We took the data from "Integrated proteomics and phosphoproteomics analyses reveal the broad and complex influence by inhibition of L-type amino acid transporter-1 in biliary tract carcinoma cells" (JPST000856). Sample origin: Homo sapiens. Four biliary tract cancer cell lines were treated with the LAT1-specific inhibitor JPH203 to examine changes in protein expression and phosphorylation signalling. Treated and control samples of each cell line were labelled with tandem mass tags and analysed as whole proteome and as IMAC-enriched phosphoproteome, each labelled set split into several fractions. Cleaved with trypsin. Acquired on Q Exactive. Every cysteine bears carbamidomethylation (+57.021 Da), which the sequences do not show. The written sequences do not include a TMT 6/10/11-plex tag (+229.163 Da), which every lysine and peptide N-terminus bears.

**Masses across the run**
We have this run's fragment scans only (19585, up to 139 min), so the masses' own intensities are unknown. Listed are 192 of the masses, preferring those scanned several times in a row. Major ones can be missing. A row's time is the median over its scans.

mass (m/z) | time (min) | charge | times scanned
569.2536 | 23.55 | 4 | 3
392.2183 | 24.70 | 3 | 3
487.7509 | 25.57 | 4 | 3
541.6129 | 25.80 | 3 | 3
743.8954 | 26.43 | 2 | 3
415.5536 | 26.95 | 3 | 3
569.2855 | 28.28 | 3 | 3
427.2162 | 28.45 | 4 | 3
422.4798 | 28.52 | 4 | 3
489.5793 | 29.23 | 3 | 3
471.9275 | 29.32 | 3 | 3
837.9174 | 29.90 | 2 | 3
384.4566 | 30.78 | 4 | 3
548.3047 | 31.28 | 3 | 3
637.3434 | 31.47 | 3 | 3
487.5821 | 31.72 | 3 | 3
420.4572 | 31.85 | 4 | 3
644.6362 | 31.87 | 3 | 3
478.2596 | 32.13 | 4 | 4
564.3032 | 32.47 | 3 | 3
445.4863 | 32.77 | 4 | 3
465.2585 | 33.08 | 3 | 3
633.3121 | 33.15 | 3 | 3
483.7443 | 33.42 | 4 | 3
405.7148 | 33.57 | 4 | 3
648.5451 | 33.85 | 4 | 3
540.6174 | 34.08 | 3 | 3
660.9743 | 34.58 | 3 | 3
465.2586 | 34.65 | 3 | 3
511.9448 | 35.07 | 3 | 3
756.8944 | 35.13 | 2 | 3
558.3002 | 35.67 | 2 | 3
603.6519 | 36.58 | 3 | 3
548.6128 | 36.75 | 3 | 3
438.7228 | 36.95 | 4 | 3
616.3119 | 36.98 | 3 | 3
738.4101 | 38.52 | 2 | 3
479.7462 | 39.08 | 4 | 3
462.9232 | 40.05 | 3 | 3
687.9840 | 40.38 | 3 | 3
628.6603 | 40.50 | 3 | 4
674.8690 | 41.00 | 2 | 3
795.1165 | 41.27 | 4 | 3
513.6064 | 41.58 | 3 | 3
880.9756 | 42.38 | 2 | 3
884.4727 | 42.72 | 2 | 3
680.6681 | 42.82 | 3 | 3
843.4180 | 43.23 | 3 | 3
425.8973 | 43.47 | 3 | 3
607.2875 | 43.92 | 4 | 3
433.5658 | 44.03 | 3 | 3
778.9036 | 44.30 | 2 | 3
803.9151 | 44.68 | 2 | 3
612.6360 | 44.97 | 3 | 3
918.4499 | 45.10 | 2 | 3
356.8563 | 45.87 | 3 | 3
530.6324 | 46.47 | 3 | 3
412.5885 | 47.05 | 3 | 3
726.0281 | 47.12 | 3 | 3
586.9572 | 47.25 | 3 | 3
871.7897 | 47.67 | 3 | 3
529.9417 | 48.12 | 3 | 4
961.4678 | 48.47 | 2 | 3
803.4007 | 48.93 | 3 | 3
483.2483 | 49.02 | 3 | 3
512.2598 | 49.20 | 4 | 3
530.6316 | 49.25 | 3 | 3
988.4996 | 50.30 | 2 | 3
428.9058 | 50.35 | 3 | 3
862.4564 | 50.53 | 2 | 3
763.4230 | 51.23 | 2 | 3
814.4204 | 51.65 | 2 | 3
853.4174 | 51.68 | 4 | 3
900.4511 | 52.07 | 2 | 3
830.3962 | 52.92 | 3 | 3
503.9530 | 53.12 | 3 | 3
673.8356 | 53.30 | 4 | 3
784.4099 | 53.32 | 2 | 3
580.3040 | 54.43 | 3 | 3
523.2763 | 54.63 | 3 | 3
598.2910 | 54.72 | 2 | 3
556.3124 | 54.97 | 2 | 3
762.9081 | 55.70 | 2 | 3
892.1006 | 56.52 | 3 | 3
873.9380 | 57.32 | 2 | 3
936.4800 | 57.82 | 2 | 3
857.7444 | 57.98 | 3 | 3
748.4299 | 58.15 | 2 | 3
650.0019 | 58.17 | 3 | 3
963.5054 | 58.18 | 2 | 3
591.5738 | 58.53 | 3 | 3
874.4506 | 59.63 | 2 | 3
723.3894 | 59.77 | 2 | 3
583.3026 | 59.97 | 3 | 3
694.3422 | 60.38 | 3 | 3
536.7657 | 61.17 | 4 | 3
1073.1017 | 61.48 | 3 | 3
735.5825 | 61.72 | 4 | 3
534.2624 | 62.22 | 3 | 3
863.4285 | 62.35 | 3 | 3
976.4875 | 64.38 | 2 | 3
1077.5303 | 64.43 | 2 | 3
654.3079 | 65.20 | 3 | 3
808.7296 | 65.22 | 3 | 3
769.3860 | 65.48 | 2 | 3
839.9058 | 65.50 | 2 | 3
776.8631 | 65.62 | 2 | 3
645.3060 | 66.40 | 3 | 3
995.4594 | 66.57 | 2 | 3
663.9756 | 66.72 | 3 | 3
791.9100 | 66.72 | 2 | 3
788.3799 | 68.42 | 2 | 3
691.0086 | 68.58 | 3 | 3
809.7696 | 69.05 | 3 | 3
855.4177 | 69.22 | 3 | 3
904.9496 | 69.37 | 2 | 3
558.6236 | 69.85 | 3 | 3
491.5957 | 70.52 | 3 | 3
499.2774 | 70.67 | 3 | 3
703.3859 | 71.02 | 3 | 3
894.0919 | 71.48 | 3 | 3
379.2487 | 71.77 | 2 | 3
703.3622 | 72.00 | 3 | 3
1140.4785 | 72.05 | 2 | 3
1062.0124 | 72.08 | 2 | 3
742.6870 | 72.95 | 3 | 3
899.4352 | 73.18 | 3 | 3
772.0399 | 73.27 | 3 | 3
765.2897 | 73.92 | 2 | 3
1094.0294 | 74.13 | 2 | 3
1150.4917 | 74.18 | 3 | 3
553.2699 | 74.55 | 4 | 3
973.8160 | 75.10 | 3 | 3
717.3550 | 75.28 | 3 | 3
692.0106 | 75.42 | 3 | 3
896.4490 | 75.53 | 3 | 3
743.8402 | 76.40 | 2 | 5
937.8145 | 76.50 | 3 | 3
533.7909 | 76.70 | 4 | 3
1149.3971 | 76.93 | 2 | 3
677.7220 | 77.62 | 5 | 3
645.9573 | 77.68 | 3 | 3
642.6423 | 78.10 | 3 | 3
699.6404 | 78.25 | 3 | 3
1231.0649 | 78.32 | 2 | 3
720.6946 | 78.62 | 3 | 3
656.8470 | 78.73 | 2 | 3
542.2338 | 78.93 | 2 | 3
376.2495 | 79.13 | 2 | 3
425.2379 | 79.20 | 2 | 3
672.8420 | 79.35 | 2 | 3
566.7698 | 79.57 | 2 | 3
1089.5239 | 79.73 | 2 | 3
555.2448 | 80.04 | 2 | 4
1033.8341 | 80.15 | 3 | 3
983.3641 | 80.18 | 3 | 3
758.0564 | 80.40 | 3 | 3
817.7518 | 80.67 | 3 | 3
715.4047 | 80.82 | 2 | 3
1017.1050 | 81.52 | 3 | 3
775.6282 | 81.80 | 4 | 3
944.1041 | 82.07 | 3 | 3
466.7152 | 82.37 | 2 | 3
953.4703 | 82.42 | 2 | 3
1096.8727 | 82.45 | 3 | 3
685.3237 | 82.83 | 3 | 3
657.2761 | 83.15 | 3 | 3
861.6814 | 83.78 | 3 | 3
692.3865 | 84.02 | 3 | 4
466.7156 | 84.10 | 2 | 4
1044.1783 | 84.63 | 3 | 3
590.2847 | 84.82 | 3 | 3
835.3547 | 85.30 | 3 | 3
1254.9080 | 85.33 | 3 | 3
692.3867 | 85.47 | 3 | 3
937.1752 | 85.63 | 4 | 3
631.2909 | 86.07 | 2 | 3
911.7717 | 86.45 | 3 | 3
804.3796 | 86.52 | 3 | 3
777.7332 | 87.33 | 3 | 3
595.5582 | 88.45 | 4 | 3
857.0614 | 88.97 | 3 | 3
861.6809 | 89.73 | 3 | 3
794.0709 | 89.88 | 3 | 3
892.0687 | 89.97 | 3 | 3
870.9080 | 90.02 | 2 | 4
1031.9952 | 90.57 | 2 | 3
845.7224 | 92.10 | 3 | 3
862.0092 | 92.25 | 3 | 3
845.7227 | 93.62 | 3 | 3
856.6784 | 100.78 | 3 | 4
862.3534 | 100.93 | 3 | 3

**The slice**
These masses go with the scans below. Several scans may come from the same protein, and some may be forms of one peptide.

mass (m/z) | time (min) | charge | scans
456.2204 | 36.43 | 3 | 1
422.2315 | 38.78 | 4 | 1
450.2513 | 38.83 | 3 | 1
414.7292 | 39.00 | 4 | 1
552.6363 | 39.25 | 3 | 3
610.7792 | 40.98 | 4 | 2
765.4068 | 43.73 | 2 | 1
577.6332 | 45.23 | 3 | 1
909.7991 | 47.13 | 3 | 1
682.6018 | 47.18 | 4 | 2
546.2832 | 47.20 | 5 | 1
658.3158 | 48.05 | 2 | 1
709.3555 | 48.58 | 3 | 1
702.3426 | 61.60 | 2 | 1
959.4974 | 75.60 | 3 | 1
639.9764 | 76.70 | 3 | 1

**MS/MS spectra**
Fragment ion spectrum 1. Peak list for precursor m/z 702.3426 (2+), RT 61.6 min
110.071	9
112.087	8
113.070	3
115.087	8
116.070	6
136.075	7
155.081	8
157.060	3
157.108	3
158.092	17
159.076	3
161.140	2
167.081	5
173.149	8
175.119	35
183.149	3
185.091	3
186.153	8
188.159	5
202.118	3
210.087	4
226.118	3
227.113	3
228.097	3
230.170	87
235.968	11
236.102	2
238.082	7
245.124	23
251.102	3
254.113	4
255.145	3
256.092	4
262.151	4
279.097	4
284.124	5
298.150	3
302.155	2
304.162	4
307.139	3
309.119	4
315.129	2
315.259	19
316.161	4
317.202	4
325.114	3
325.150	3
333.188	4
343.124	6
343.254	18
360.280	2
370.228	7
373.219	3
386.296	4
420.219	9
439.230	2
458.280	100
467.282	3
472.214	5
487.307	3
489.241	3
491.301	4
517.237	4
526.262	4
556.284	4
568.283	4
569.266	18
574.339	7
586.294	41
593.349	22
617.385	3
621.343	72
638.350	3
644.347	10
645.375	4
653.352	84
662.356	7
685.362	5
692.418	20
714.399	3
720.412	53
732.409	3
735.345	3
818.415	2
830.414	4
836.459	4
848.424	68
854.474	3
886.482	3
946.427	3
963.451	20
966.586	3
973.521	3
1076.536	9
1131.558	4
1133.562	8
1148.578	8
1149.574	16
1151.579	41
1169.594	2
Identified fragments: 175.119 = y1 +R, 262.151 = y2 +S, 333.188 = y3 +A, 420.219 = y4 +S, 343.254 = b1 +L, 458.280 = b2 +D, 621.343 = b3 +Y, 720.412 = b4 +V, 157.108 = y1-H2O, 158.092 = y1-NH3, 245.124 = y2-NH3, 316.161 = y3-NH3, 489.241 = y5-H3PO4, 586.294 = y6-H3PO4, 685.362 = y7-H3PO4, 848.424 = y8-H3PO4, 963.451 = y9-H3PO4, 886.482 = b6-H3PO4, 973.521 = b7-H3PO4, 315.259 = a1, 593.349 = a3, 692.418 = a4, 653.352 = parent-H3PO4++, 159.076 = internal SA, 251.102 = internal DY-CO, 279.097 = internal DY, 112.087 = imm R-NH3, 136.075 = imm Y, 230.170 = tag ion
Candidate sequences:
#1 LDYVPS(+79.97)SASR: near certain
Source protein: Protein FAM83H (FAM83H, Q6ZRV2)

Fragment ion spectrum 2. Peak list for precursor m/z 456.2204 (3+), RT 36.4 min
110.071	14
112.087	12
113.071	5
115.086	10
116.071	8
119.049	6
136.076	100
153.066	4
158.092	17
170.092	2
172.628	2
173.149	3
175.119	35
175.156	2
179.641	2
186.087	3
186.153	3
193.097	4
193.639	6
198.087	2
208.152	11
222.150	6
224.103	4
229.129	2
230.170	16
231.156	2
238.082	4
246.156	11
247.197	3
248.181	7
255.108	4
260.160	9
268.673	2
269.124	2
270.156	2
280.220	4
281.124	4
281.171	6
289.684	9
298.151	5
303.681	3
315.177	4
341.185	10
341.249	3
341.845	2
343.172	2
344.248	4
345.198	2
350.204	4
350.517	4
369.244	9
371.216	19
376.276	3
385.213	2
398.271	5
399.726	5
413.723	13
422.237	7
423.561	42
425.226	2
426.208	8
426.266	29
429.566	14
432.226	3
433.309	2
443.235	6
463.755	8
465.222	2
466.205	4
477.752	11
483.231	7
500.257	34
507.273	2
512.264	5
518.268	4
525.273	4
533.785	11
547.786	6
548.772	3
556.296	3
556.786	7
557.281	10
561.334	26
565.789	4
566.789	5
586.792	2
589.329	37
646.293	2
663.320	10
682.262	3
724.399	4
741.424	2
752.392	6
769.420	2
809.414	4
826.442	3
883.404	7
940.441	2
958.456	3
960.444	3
Identified fragments: 175.119 = y1 +R, 246.156 = y2 +A, 193.639 = b1++ +R, 222.150 = b2++ +G, 303.681 = b3++ +Y, 769.420 = b4 +Y, 385.213 = b4++, 826.442 = b5 +G, 413.723 = b5++, 477.752 = b6++ +Q, 158.092 = y1-NH3, 229.129 = y2-NH3, 315.177 = y3-H3PO4, 443.235 = y4-H3PO4, 500.257 = y5-H3PO4, 663.320 = y6-H3PO4, 883.404 = y8-H3PO4, 426.266 = b2-NH3, 589.329 = b3-NH3, 752.392 = b4-NH3, 809.414 = b5-NH3, 512.264 = b7-H3PO4++, 547.786 = b8-H3PO4++, 741.424 = a4, 423.561 = parent-H3PO4+++, 186.087 = internal GQ, 112.087 = imm R-NH3, 136.076 = imm Y, 230.170 = tag ion
Candidate sequences:
#1 RGYYGQS(+79.97)AR: near certain
Source protein: Tight junction protein 2 (TJP2, Q9UDY2)

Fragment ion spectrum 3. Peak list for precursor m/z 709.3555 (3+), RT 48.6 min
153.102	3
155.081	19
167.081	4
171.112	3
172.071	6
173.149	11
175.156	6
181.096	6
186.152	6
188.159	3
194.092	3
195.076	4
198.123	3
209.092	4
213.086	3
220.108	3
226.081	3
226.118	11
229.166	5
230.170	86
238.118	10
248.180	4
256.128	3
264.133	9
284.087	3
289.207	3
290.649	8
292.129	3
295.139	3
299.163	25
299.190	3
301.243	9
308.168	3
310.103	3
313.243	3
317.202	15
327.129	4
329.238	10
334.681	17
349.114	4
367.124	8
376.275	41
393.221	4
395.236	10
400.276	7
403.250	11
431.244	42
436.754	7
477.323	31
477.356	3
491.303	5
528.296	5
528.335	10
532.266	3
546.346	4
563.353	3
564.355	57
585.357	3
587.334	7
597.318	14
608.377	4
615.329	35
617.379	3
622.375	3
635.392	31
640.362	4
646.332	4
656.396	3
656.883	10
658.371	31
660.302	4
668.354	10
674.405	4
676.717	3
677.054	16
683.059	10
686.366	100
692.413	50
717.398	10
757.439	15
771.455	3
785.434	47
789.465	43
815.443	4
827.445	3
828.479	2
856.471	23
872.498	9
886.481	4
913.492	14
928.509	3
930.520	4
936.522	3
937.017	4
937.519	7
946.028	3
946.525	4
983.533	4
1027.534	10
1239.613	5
Identified fragments: 376.275 = y1 +K, 477.323 = y2 +T, 564.355 = y3 +S, 635.392 = y4 +A, 692.413 = y5 +G, 789.465 = y6 +P, 395.236 = y6++, 317.202 = b1 +S, 431.244 = b2 +N, 528.296 = b3 +P, 615.329 = b4 +S, 686.366 = b5 +A, 785.434 = b6 +V, 856.471 = b7 +A, 913.492 = b8 +G, 1027.534 = b9 +N, 546.346 = y3-H2O, 617.379 = y4-H2O, 674.405 = y5-H2O, 771.455 = y6-H2O, 872.498 = y7-H3PO4, 436.754 = y7-H3PO4++, 597.318 = b4-H2O, 668.354 = b5-H2O, 1239.613 = b11-H3PO4, 289.207 = a1, 403.250 = a2, 587.334 = a4, 658.371 = a5, 757.439 = a6, 828.479 = a7, 155.081 = internal PG, 171.112 = internal AV, 172.071 = internal GN, 226.118 = internal PGA, 238.118 = internal PSA-H2O, 256.128 = internal PSA, 230.170 = tag ion
Candidate sequences:
#1 SNPSAVAGNET(+79.97)PGASTK: near certain
Source protein: Tight junction protein 2 (TJP2, Q9UDY2)

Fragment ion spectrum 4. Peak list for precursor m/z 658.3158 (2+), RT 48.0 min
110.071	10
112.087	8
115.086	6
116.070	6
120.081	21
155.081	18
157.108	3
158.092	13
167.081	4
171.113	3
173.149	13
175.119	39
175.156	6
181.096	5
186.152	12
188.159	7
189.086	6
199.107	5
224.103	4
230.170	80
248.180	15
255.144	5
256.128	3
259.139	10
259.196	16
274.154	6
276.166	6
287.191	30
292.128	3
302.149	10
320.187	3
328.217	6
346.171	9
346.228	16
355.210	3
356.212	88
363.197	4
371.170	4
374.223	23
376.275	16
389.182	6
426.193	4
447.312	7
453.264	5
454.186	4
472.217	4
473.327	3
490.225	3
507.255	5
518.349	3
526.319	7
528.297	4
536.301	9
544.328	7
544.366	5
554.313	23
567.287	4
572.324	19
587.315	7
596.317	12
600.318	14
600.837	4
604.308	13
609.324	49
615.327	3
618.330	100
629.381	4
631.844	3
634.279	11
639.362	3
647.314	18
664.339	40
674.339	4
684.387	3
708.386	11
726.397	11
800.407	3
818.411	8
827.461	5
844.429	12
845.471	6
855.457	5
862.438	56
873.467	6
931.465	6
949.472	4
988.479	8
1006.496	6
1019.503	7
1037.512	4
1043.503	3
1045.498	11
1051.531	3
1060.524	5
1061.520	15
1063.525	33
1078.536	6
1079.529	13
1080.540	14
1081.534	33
Identified fragments: 175.119 = y1 +R, 276.166 = y2 +T, 363.197 = y3 +S, 567.287 = y5 +GF, 664.339 = y6 +P, 862.438 = y8 +PT, 287.191 = b1 +G, 454.186 = b2 +S(+79.97), 157.108 = y1-H2O, 158.092 = y1-NH3, 259.139 = y2-NH3, 346.171 = y3-NH3, 647.314 = y6-NH3, 844.429 = y8-H2O, 931.465 = y9-H3PO4, 356.212 = b2-H3PO4, 453.264 = b3-H3PO4, 554.313 = b4-H3PO4, 634.279 = b4-H2O, 708.386 = b6-H3PO4, 855.457 = b7-H3PO4, 259.196 = a1, 426.193 = a2, 609.324 = parent-H3PO4++, 256.128 = internal TPG, 292.128 = internal GFS, 302.149 = internal PGF, 389.182 = internal PGFS, 490.225 = internal PGFST, 112.087 = imm R-NH3, 120.081 = imm F, 230.170 = tag ion
Candidate sequences:
#1 GS(+79.97)PTPGFSTR: near certain
Source protein: Protein FAM83H (FAM83H, Q6ZRV2)

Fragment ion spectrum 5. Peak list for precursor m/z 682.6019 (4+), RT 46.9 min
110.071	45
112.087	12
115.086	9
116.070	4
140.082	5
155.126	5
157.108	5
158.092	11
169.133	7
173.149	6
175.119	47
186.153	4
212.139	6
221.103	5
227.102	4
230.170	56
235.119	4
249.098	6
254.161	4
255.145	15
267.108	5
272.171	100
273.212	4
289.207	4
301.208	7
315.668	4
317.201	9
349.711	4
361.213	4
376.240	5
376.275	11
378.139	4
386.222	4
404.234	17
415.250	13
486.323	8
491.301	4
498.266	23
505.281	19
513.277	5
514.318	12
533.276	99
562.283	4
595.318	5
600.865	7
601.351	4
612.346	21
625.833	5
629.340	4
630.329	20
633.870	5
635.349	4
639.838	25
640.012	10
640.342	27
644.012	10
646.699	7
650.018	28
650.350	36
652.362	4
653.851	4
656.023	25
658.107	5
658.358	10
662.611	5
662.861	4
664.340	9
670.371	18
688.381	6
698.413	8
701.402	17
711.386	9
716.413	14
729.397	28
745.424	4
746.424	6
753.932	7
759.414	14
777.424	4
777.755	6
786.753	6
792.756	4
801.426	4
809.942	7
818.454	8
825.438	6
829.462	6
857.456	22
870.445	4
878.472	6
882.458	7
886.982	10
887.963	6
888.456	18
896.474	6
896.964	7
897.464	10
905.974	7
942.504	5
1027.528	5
Identified fragments: 175.119 = y1 +R, 272.171 = y2 +P, 498.266 = y4 +PE, 317.201 = b1 +S, 404.234 = b2 +S, 533.276 = b3 +E, 630.329 = b4 +P, 729.397 = b5 +V, 857.456 = b6 +Q, 562.283 = b8++ +HE, 656.023 = b13+++, 688.381 = b14+++ +P, 157.108 = y1-H2O, 158.092 = y1-NH3, 254.161 = y2-H2O, 255.145 = y2-NH3, 664.340 = y6-H3PO4, 629.340 = y8-H2O++, 753.932 = y11-H3PO4++, 818.454 = y12-H3PO4++, 886.982 = y13-H3PO4++, 386.222 = b2-H2O, 711.386 = b5-H2O, 289.207 = a1, 376.240 = a2, 505.281 = a3, 701.402 = a5, 829.462 = a6, 658.107 = parent-H3PO4++++, 227.102 = internal EP, 249.098 = internal HE-H2O, 267.108 = internal HE, 110.071 = imm H, 112.087 = imm R-NH3, 230.170 = tag ion, 658.358 = parent-H3PO4++++ isotope
Candidate sequences:
#1 SSEPVQHEESIRKPS(+79.97)PEPR: very likely
#2 SSEPVQHEES(+79.97)IRKPSPEPR: long shot
Source protein: Tight junction protein 2 (TJP2, Q9UDY2)

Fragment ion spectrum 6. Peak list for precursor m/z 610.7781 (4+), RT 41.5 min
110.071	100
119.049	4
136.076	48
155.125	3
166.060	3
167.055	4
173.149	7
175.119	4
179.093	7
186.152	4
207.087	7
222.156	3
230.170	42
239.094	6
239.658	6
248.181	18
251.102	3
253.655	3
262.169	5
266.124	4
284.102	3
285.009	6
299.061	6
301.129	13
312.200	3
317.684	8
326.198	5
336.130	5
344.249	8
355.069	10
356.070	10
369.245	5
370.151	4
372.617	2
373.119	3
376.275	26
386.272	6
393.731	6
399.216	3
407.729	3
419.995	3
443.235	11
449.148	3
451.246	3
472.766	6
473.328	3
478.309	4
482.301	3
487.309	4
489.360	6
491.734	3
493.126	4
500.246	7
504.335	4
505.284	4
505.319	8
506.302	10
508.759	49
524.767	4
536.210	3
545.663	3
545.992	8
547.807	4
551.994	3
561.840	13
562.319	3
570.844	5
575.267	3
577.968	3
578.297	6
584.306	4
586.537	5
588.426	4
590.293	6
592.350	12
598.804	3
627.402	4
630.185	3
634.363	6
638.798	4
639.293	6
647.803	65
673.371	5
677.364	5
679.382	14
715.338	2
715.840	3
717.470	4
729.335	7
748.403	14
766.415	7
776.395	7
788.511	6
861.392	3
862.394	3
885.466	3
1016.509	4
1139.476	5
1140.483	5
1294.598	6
Identified fragments: 376.275 = y1 +K, 505.319 = y2 +E, 592.350 = y3 +S, 679.382 = y4 +S, 386.272 = b1 +R, 262.169 = b2++ +H, 326.198 = b3++ +Q, 407.729 = b4++ +Y, 451.246 = b5++ +S, 1016.509 = b6 +D, 508.759 = b6++, 590.293 = b7++ +Y, 1294.598 = b8 +D, 647.803 = b8++, 729.335 = b9++ +Y, 487.309 = y2-H2O, 748.403 = y5-H3PO4, 885.466 = y6-H3PO4, 443.235 = y6-H3PO4++, 524.767 = y7-H3PO4++, 506.302 = b2-NH3, 253.655 = b2-NH3++, 634.363 = b3-NH3, 317.684 = b3-NH3++, 399.216 = b4-NH3++, 500.246 = b6-NH3++, 638.798 = b8-H2O++, 639.293 = b8-NH3++, 251.102 = internal YS, 266.124 = internal HQ, 301.129 = internal YH, 110.071 = imm H, 136.076 = imm Y, 230.170 = tag ion
Candidate sequences:
#1 RHQYSDYDYHS(+79.97)SSEK: very likely
Source protein: Tight junction protein 2 (TJP2, Q9UDY2)

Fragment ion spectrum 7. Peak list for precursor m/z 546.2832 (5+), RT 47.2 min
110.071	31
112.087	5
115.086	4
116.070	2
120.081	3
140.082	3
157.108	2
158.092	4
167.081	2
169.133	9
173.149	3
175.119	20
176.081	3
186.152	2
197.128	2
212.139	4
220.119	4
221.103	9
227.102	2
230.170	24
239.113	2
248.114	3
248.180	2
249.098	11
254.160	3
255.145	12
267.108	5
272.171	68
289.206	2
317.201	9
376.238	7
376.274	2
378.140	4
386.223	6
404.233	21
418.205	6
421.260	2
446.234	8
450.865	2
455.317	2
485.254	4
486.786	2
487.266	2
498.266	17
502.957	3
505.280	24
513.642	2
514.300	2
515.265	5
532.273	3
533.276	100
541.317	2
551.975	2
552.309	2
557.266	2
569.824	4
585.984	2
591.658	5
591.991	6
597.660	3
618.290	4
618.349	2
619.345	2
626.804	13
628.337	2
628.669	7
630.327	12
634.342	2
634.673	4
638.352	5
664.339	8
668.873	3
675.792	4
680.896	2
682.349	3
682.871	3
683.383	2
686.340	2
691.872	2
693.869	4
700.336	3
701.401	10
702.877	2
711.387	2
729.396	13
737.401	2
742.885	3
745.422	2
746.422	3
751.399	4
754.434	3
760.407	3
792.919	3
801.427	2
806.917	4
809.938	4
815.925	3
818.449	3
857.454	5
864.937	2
Same neutral mass as scan 5, in a different charge state and at about the same time. Recurring here: scan 5's b2, b3, b4, b5, b6, y1, y2 and y4.
Identified fragments: 175.119 = y1 +R, 272.171 = y2 +P, 498.266 = y4 +PE, 317.201 = b1 +S, 404.233 = b2 +S, 533.276 = b3 +E, 630.327 = b4 +P, 729.396 = b5 +V, 857.454 = b6 +Q, 626.804 = b9++ +HEE, 157.108 = y1-H2O, 158.092 = y1-NH3, 254.160 = y2-H2O, 255.145 = y2-NH3, 664.339 = y6-H3PO4, 818.449 = y12-H3PO4++, 386.223 = b2-H2O, 515.265 = b3-H2O, 711.387 = b5-H2O, 618.290 = b9-NH3++, 289.206 = a1, 376.238 = a2, 505.280 = a3, 701.401 = a5, 169.133 = internal PV-CO, 197.128 = internal PV, 227.102 = internal EP, 239.113 = internal HE-CO, 249.098 = internal HE-H2O, 267.108 = internal HE, 455.317 = internal KP, 110.071 = imm H, 112.087 = imm R-NH3, 230.170 = tag ion
Candidate sequences:
#1 SSEPVQHEESIRKPS(+79.97)PEPR: likely
#2 SSEPVQHEES(+79.97)IRKPSPEPR: long shot
Source protein: Tight junction protein 2 (TJP2, Q9UDY2)

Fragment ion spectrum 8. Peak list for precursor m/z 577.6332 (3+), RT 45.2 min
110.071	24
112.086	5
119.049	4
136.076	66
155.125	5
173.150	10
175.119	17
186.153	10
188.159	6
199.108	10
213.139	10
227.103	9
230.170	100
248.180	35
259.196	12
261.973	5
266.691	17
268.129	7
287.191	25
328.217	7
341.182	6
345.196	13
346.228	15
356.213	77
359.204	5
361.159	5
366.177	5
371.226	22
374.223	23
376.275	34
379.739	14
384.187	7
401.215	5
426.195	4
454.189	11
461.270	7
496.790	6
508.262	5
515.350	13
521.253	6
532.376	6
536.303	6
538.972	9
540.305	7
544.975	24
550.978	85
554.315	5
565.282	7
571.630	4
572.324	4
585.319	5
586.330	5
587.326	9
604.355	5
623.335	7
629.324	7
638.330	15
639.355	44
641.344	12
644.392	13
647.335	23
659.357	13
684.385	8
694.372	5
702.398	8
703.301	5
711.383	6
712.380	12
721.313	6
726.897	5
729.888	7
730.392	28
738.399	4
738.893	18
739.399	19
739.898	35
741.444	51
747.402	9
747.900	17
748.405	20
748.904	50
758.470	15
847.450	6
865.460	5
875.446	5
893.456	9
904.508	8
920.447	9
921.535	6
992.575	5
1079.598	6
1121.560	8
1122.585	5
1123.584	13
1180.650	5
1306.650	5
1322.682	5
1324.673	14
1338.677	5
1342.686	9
Identified fragments: 376.275 = y1 +K, 532.376 = y2 +R, 266.691 = y2++, 758.470 = y4 +PE, 379.739 = y4++, 921.535 = y5 +Y, 461.270 = y5++, 992.575 = y6 +A, 496.790 = y6++, 1079.598 = y7 +S, 540.305 = y7++, 1180.650 = y8 +T, 639.355 = y9++ +P, 287.191 = b1 +G, 454.189 = b2 +S(+79.97), 515.350 = y2-NH3, 644.392 = y3-NH3, 741.444 = y4-NH3, 371.226 = y4-NH3++, 904.508 = y5-NH3, 356.213 = b2-H3PO4, 554.315 = b4-H3PO4, 641.344 = b5-H3PO4, 721.313 = b5-H2O, 712.380 = b6-H3PO4, 875.446 = b7-H3PO4, 629.324 = b10-H3PO4++, 259.196 = a1, 426.195 = a2, 544.975 = parent-H3PO4+++, 571.630 = parent-H2O+++, 112.086 = imm R-NH3, 136.076 = imm Y, 230.170 = tag ion
Candidate sequences:
#1 GS(+79.97)PTSAYPERK: near certain
Source protein: Protein FAM83H (FAM83H, Q6ZRV2)

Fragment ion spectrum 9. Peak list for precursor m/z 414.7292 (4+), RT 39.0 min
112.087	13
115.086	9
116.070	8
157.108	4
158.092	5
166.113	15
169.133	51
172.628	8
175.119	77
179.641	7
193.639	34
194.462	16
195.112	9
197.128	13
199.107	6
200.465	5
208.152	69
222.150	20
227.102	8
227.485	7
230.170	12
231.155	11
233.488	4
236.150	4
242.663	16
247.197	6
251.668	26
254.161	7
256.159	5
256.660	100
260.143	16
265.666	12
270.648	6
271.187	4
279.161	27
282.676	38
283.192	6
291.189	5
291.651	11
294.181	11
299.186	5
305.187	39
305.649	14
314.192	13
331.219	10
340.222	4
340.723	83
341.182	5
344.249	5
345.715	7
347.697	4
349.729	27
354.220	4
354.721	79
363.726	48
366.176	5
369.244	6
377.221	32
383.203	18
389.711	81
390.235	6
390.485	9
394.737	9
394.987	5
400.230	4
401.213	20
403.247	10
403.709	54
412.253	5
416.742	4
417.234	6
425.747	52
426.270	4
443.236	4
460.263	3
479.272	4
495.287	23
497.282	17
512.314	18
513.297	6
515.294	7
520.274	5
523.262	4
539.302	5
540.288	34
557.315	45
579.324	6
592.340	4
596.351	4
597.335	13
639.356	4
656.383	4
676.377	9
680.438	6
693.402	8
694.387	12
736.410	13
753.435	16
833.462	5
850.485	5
Identified fragments: 175.119 = y1 +R, 331.219 = y2 +R, 166.113 = y2++, 460.263 = y3 +E, 557.315 = y4 +P, 279.161 = y4++, 656.383 = y5 +V, 753.435 = y6 +P, 377.221 = y6++, 850.485 = y7 +P, 425.747 = y7++, 193.639 = b1++ +R, 222.150 = b2++ +G, 305.649 = b3++ +S(+79.97), 403.709 = b5++ +PV, 157.108 = y1-H2O, 158.092 = y1-NH3, 314.192 = y2-NH3, 443.236 = y3-NH3, 539.302 = y4-H2O, 540.288 = y4-NH3, 270.648 = y4-NH3++, 639.356 = y5-NH3, 736.410 = y6-NH3, 833.462 = y7-NH3, 416.742 = y7-H2O++, 417.234 = y7-NH3++, 515.294 = y9-NH3++, 426.270 = b2-NH3, 512.314 = b3-H3PO4, 256.660 = b3-H3PO4++, 305.187 = b4-H3PO4++, 354.721 = b5-H3PO4++, 403.247 = b6-H3PO4++, 390.235 = parent-H3PO4++++, 169.133 = internal PV-CO, 195.112 = internal PP, 197.128 = internal PV, 199.107 = internal PE-CO, 227.102 = internal PE, 294.181 = internal PVP, 383.203 = internal PER, 520.274 = internal PPVPE, 579.324 = internal PVPER, 676.377 = internal PPVPER, 112.087 = imm R-NH3, 230.170 = tag ion, 390.485 = parent-H3PO4++++ isotope
Candidate sequences:
#1 RGS(+79.97)PVPPVPERR: near certain
Source protein: Protein FAM83H (FAM83H, Q6ZRV2)

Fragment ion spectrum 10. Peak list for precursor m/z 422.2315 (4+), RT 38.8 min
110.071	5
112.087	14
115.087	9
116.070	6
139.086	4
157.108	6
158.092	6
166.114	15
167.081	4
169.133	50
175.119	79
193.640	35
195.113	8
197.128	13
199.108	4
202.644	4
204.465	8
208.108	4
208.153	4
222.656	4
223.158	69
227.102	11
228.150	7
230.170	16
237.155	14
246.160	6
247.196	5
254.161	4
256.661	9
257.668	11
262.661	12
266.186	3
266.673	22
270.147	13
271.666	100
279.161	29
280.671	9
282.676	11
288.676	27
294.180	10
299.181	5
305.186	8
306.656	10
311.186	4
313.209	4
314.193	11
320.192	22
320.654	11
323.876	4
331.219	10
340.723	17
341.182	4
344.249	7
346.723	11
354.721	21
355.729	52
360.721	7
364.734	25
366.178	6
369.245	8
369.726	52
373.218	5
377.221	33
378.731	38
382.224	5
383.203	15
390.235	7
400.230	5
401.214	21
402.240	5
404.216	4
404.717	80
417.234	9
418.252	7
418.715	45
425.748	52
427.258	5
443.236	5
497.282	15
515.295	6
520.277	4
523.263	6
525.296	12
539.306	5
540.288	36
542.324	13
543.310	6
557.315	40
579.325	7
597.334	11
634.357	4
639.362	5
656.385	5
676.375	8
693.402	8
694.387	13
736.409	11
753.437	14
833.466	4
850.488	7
Identified fragments: 175.119 = y1 +R, 331.219 = y2 +R, 166.114 = y2++, 557.315 = y4 +PE, 279.161 = y4++, 656.385 = y5 +V, 753.437 = y6 +P, 377.221 = y6++, 850.488 = y7 +P, 425.748 = y7++, 193.640 = b1++ +R, 237.155 = b2++ +S, 320.654 = b3++ +S(+79.97), 418.715 = b5++ +PV, 157.108 = y1-H2O, 158.092 = y1-NH3, 313.209 = y2-H2O, 314.193 = y2-NH3, 443.236 = y3-NH3, 539.306 = y4-H2O, 540.288 = y4-NH3, 639.362 = y5-NH3, 736.409 = y6-NH3, 833.466 = y7-NH3, 417.234 = y7-NH3++, 515.295 = y9-NH3++, 228.150 = b2-H2O++, 542.324 = b3-H3PO4, 271.666 = b3-H3PO4++, 320.192 = b4-H3PO4++, 369.726 = b5-H3PO4++, 418.252 = b6-H3PO4++, 169.133 = internal PV-CO, 195.113 = internal PP, 197.128 = internal PV, 199.108 = internal PE-CO, 227.102 = internal PE, 294.180 = internal PVP, 383.203 = internal PER, 520.277 = internal PPVPE, 579.325 = internal PVPER, 676.375 = internal PPVPER, 112.087 = imm R-NH3, 230.170 = tag ion
Candidate sequences:
#1 RSS(+79.97)PVPPVPERR: very likely
#2 RS(+79.97)SPVPPVPERR: long shot
Source protein: Protein FAM83H (FAM83H, Q6ZRV2)

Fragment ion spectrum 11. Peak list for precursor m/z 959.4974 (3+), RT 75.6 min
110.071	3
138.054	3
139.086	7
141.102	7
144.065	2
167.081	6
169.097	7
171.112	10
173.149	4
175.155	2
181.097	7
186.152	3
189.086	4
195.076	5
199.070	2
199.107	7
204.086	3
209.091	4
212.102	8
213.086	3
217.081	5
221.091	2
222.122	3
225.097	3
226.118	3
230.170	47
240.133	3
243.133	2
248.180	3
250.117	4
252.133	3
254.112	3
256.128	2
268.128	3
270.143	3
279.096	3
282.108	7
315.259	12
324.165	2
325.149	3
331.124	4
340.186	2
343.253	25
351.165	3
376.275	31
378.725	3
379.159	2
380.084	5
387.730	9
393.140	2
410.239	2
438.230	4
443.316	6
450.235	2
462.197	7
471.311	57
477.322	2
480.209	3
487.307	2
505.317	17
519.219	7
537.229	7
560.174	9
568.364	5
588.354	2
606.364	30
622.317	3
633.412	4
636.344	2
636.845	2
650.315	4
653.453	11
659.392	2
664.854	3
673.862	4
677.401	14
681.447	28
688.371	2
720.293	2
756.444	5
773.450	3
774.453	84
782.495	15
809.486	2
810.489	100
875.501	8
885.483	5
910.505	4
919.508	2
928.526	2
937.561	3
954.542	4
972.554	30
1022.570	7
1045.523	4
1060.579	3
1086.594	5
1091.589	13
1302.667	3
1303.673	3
Identified fragments: 376.275 = y1 +K, 505.317 = y2 +E, 606.364 = y3 +T, 677.401 = y4 +A, 410.239 = y6++ +AA, 673.862 = y13++, 343.253 = b1 +L, 487.307 = y2-H2O, 588.354 = y3-H2O, 659.392 = y4-H2O, 664.854 = y13-H2O++, 315.259 = a1, 230.170 = tag ion
Candidate sequences:
#1 LRSSLIFSTS(+79.97)QAEGAAGAAAATEK as its M+1 isotope: long shot
#2 LRSSLIFS(+79.97)TSQAEGAAGAAAATEK as its M+1 isotope: long shot
#3 LRSSLIFST(+79.97)SQAEGAAGAAAATEK as its M+1 isotope: long shot
Source protein: Protein FAM83H (FAM83H, Q6ZRV2), if the peptide is right

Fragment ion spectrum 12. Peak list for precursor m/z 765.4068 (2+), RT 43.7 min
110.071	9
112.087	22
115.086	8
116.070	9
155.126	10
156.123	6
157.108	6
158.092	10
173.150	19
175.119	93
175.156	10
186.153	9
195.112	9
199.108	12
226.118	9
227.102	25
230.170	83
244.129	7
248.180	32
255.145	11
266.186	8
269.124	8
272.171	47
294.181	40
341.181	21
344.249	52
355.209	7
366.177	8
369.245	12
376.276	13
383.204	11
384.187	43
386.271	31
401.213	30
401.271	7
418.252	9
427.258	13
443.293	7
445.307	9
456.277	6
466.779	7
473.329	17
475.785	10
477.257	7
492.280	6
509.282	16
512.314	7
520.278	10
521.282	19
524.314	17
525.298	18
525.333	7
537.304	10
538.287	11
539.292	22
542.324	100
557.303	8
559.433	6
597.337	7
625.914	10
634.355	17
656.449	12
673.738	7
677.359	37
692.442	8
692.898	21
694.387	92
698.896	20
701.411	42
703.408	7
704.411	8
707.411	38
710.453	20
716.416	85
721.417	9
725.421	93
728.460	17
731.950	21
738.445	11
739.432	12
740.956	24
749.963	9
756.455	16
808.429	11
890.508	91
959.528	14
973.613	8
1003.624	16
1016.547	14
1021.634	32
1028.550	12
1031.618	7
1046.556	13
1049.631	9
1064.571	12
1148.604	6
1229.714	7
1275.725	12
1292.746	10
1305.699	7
Against scan 10, the neutral mass is about 156.10 Da lighter. Recurring here: that scan's y1. Moved by the same mass: scan 10's y4 to 401.213 (y3 here), y6 to 597.337 (y5 here), y7 to 694.387 (y6 here).
Identified fragments: 175.119 = y1 +R, 401.213 = y3 +PE, 597.337 = y5 +PV, 694.387 = y6 +P, 890.508 = y8 +PV, 386.271 = b1 +R, 157.108 = y1-H2O, 158.092 = y1-NH3, 383.204 = y3-H2O, 384.187 = y3-NH3, 677.359 = y6-NH3, 959.528 = y9-H3PO4, 1046.556 = y10-H3PO4, 456.277 = b2-NH3, 542.324 = b3-H3PO4, 738.445 = b5-H3PO4, 418.252 = b6-H3PO4++, 466.779 = b7-H3PO4++, 1031.618 = b8-H3PO4, 445.307 = a2, 716.416 = parent-H3PO4++, 294.181 = internal PVP, 520.278 = internal PPVPE, 112.087 = imm R-NH3, 230.170 = tag ion
Candidate sequences:
#1 RSS(+79.97)PVPPVPER: near certain
Source protein: Protein FAM83H (FAM83H, Q6ZRV2)

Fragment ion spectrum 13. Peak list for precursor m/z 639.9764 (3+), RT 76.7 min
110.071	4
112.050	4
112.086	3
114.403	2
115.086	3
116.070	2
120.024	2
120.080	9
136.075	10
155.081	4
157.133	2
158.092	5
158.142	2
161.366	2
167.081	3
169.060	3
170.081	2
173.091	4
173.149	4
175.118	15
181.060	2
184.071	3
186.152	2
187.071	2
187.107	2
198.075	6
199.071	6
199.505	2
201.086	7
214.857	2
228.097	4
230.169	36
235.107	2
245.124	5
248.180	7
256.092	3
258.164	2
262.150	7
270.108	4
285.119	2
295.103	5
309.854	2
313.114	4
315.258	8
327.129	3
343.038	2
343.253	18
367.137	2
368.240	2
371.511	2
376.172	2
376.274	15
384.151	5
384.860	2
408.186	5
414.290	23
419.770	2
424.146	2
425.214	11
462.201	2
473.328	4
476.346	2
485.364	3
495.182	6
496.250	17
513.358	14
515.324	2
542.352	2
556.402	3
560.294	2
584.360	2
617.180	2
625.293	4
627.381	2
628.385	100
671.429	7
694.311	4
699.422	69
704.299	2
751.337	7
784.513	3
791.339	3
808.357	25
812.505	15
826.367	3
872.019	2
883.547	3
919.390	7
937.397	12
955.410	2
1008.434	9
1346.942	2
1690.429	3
Identified fragments: 175.118 = y1 +R, 262.150 = y2 +S, 425.214 = y3 +Y, 496.250 = y4 +A, 625.293 = y5 +E, 343.253 = b1 +L, 414.290 = b2 +A, 513.358 = b3 +V, 628.385 = b4 +D, 699.422 = b5 +A, 812.505 = b6 +L, 883.547 = b7 +A, 158.092 = y1-NH3, 245.124 = y2-NH3, 408.186 = y3-NH3, 694.311 = y6-H3PO4, 751.337 = y7-H3PO4, 376.172 = y7-H3PO4++, 808.357 = y8-H3PO4, 937.397 = y9-H3PO4, 1008.434 = y10-H3PO4, 315.258 = a1, 485.364 = a3, 671.429 = a5, 784.513 = a6, 173.091 = internal AE-CO, 187.071 = internal DA, 201.086 = internal AE, 235.107 = internal AY, 112.086 = imm R-NH3, 136.075 = imm Y, 230.169 = tag ion
Candidate sequences:
#1 LAVDALAEGGS(+79.97)EAYSR: near certain
Source protein: Protein FAM83H (FAM83H, Q6ZRV2)

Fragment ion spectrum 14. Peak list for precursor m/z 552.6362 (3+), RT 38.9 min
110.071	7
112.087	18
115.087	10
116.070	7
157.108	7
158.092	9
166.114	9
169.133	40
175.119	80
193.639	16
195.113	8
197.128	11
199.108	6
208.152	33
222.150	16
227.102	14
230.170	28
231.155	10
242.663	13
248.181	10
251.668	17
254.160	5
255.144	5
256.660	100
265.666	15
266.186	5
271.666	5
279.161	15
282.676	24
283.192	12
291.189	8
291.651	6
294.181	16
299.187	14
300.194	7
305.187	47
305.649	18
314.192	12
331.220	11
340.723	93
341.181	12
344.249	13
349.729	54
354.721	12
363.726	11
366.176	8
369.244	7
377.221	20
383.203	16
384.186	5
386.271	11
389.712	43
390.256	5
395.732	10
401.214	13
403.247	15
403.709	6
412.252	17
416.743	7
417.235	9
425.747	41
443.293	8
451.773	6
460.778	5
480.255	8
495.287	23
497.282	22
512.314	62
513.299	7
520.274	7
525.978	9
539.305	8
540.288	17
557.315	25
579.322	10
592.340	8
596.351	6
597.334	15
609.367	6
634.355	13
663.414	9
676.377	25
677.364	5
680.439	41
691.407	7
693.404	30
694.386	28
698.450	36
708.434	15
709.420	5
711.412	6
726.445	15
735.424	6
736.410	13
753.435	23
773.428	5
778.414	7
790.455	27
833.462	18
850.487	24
The same neutral mass as scan 9, in a different charge state and at about the same time. The peaks in common include that scan's y2, y2++, y4, y4++, y6, y6++, y7 and y7++.
Identified fragments: 175.119 = y1 +R, 331.220 = y2 +R, 166.114 = y2++, 557.315 = y4 +PE, 279.161 = y4++, 753.435 = y6 +PV, 377.221 = y6++, 850.487 = y7 +P, 425.747 = y7++, 386.271 = b1 +R, 193.639 = b1++, 443.293 = b2 +G, 222.150 = b2++, 305.649 = b3++ +S(+79.97), 403.709 = b5++ +PV, 157.108 = y1-H2O, 158.092 = y1-NH3, 314.192 = y2-NH3, 539.305 = y4-H2O, 540.288 = y4-NH3, 735.424 = y6-H2O, 736.410 = y6-NH3, 833.462 = y7-NH3, 416.743 = y7-H2O++, 417.235 = y7-NH3++, 512.314 = b3-H3PO4, 256.660 = b3-H3PO4++, 609.367 = b4-H3PO4, 305.187 = b4-H3PO4++, 708.434 = b5-H3PO4, 354.721 = b5-H3PO4++, 403.247 = b6-H3PO4++, 451.773 = b7-H3PO4++, 294.181 = internal PVP, 383.203 = internal PER, 520.274 = internal PPVPE, 579.322 = internal PVPER, 676.377 = internal PPVPER, 112.087 = imm R-NH3, 230.170 = tag ion
Candidate sequences:
#1 RGS(+79.97)PVPPVPERR: near certain
Source protein: Protein FAM83H (FAM83H, Q6ZRV2)

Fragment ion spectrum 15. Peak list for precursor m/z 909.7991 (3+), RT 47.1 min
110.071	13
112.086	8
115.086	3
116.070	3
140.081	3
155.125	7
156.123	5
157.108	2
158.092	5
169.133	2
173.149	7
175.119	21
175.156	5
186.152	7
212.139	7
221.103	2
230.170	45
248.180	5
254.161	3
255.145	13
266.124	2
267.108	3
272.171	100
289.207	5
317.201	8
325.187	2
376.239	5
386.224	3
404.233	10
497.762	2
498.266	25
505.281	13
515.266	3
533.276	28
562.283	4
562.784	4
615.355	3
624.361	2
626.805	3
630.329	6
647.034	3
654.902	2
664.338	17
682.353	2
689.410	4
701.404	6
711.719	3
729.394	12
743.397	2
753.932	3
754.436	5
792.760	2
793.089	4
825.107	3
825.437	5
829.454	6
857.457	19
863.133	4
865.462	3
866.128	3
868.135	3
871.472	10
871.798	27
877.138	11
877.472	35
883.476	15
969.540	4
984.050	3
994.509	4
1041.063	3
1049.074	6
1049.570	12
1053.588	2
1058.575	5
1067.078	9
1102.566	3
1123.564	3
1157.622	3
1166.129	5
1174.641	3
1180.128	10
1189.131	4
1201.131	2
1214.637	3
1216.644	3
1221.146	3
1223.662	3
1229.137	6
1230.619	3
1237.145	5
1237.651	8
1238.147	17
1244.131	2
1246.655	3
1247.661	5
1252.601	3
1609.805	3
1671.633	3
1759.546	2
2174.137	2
Same neutral mass as scan 5, at another charge and at about the same time. A modification may sit on another residue here, which would move the fragments between the two sites. Shared peaks include that scan's b3, b4, b5, b6, b8++, y1, y2 and y4.
Identified fragments: 175.119 = y1 +R, 272.171 = y2 +P, 498.266 = y4 +PE, 682.353 = y6 +PS, 654.902 = y9++ +IRK, 317.201 = b1 +S, 404.233 = b2 +S, 533.276 = b3 +E, 630.329 = b4 +P, 729.394 = b5 +V, 857.457 = b6 +Q, 994.509 = b7 +H, 497.762 = b7++, 1123.564 = b8 +E, 562.283 = b8++, 1252.601 = b9 +E, 626.805 = b9++, 157.108 = y1-H2O, 158.092 = y1-NH3, 254.161 = y2-H2O, 255.145 = y2-NH3, 664.338 = y6-H2O, 689.410 = y10-H3PO4++, 753.932 = y11-H3PO4++, 1049.074 = y16-H3PO4++, 386.224 = b2-H2O, 515.266 = b3-H2O, 289.207 = a1, 376.239 = a2, 505.281 = a3, 701.404 = a5, 877.138 = parent-H3PO4+++, 266.124 = internal QH, 267.108 = internal HE, 325.187 = internal PVQ, 110.071 = imm H, 112.086 = imm R-NH3, 230.170 = tag ion, 562.784 = b8++ isotope, 754.436 = y11-H3PO4++ isotope, 1049.570 = y16-H3PO4++ isotope
Candidate sequences:
#1 SSEPVQHEES(+79.97)IRKPSPEPR: likely
#2 SSEPVQHEESIRKPS(+79.97)PEPR: long shot
Source protein: Tight junction protein 2 (TJP2, Q9UDY2)

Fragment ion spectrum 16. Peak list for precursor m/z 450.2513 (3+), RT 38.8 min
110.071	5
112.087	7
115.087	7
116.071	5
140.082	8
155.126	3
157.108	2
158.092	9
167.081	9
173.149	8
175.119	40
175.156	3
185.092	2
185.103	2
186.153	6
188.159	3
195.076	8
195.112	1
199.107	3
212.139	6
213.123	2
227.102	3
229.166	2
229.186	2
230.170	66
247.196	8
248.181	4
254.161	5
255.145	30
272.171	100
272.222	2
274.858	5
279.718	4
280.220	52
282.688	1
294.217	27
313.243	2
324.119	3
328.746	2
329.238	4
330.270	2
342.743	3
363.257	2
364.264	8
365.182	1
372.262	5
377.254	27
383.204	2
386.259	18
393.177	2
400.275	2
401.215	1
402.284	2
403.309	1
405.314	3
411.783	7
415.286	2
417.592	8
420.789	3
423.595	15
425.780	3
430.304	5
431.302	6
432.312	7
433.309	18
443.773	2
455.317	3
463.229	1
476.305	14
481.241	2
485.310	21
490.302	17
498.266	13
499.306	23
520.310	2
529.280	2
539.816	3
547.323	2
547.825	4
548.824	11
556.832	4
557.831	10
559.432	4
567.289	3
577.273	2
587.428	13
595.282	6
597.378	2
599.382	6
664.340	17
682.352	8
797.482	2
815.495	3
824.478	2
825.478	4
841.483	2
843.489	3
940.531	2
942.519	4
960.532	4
Against scan 5, the neutral mass is about 1378.65 Da lighter. The peaks in common include scan 5's y1, y2 and y4.
Identified fragments: 175.119 = y1 +R, 272.171 = y2 +P, 401.215 = y3 +E, 498.266 = y4 +P, 587.428 = b1 +K, 294.217 = b1++, 342.743 = b2++ +P, 157.108 = y1-H2O, 158.092 = y1-NH3, 254.161 = y2-H2O, 255.145 = y2-NH3, 383.204 = y3-H2O, 481.241 = y4-NH3, 567.289 = y5-H3PO4, 664.340 = y6-H3PO4, 377.254 = b3-H3PO4++, 425.780 = b4-H3PO4++, 490.302 = b5-H3PO4++, 559.432 = a1, 417.592 = parent-H3PO4+++, 112.087 = imm R-NH3, 230.170 = tag ion
Candidate sequences:
#1 KPS(+79.97)PEPR: near certain
Source protein: Tight junction protein 2 (TJP2, Q9UDY2)

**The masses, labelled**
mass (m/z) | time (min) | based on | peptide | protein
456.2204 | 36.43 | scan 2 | RGYYGQS(+79.97)AR | TJP2
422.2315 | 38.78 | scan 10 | RSS(+79.97)PVPPVPERR (site uncertain) | FAM83H
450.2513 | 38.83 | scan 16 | KPS(+79.97)PEPR | TJP2
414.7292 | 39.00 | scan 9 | RGS(+79.97)PVPPVPERR | FAM83H
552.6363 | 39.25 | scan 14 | RGS(+79.97)PVPPVPERR | FAM83H
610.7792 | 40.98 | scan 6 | RHQYSDYDYHS(+79.97)SSEK | TJP2
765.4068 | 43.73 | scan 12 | RSS(+79.97)PVPPVPER | FAM83H
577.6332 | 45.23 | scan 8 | GS(+79.97)PTSAYPERK | FAM83H
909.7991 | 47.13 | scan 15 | SSEPVQHEES(+79.97)IRKPSPEPR (site uncertain) | TJP2
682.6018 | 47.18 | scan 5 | SSEPVQHEESIRKPS(+79.97)PEPR (site uncertain) | TJP2
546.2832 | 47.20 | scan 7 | SSEPVQHEESIRKPS(+79.97)PEPR (site uncertain) | TJP2
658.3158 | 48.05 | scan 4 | GS(+79.97)PTPGFSTR | FAM83H
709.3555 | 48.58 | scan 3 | SNPSAVAGNET(+79.97)PGASTK | TJP2
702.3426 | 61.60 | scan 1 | LDYVPS(+79.97)SASR | FAM83H
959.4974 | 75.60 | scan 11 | LRSSLIFSTS(+79.97)QAEGAAGAAAATEK as its M+1 isotope (only a guess) | FAM83H, if the peptide is right
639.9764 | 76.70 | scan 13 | LAVDALAEGGS(+79.97)EAYSR | FAM83H

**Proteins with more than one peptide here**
- Scans 1, 4, 8, 9, 10, 12, 13 and 14: 7 peptides of Protein FAM83H (FAM83H, Q6ZRV2). These scans cover residues 30-45, 508-517, 869-889 and 912-934 of its 1179 residues. Scan 11 may belong here too.
- Scans 2, 3, 5, 6, 7, 15 and 16: 5 peptides of Tight junction protein 2 (TJP2, Q9UDY2). These scans cover residues 420-434, 952-970, 1017-1033 and 1176-1184 of its 1190 residues.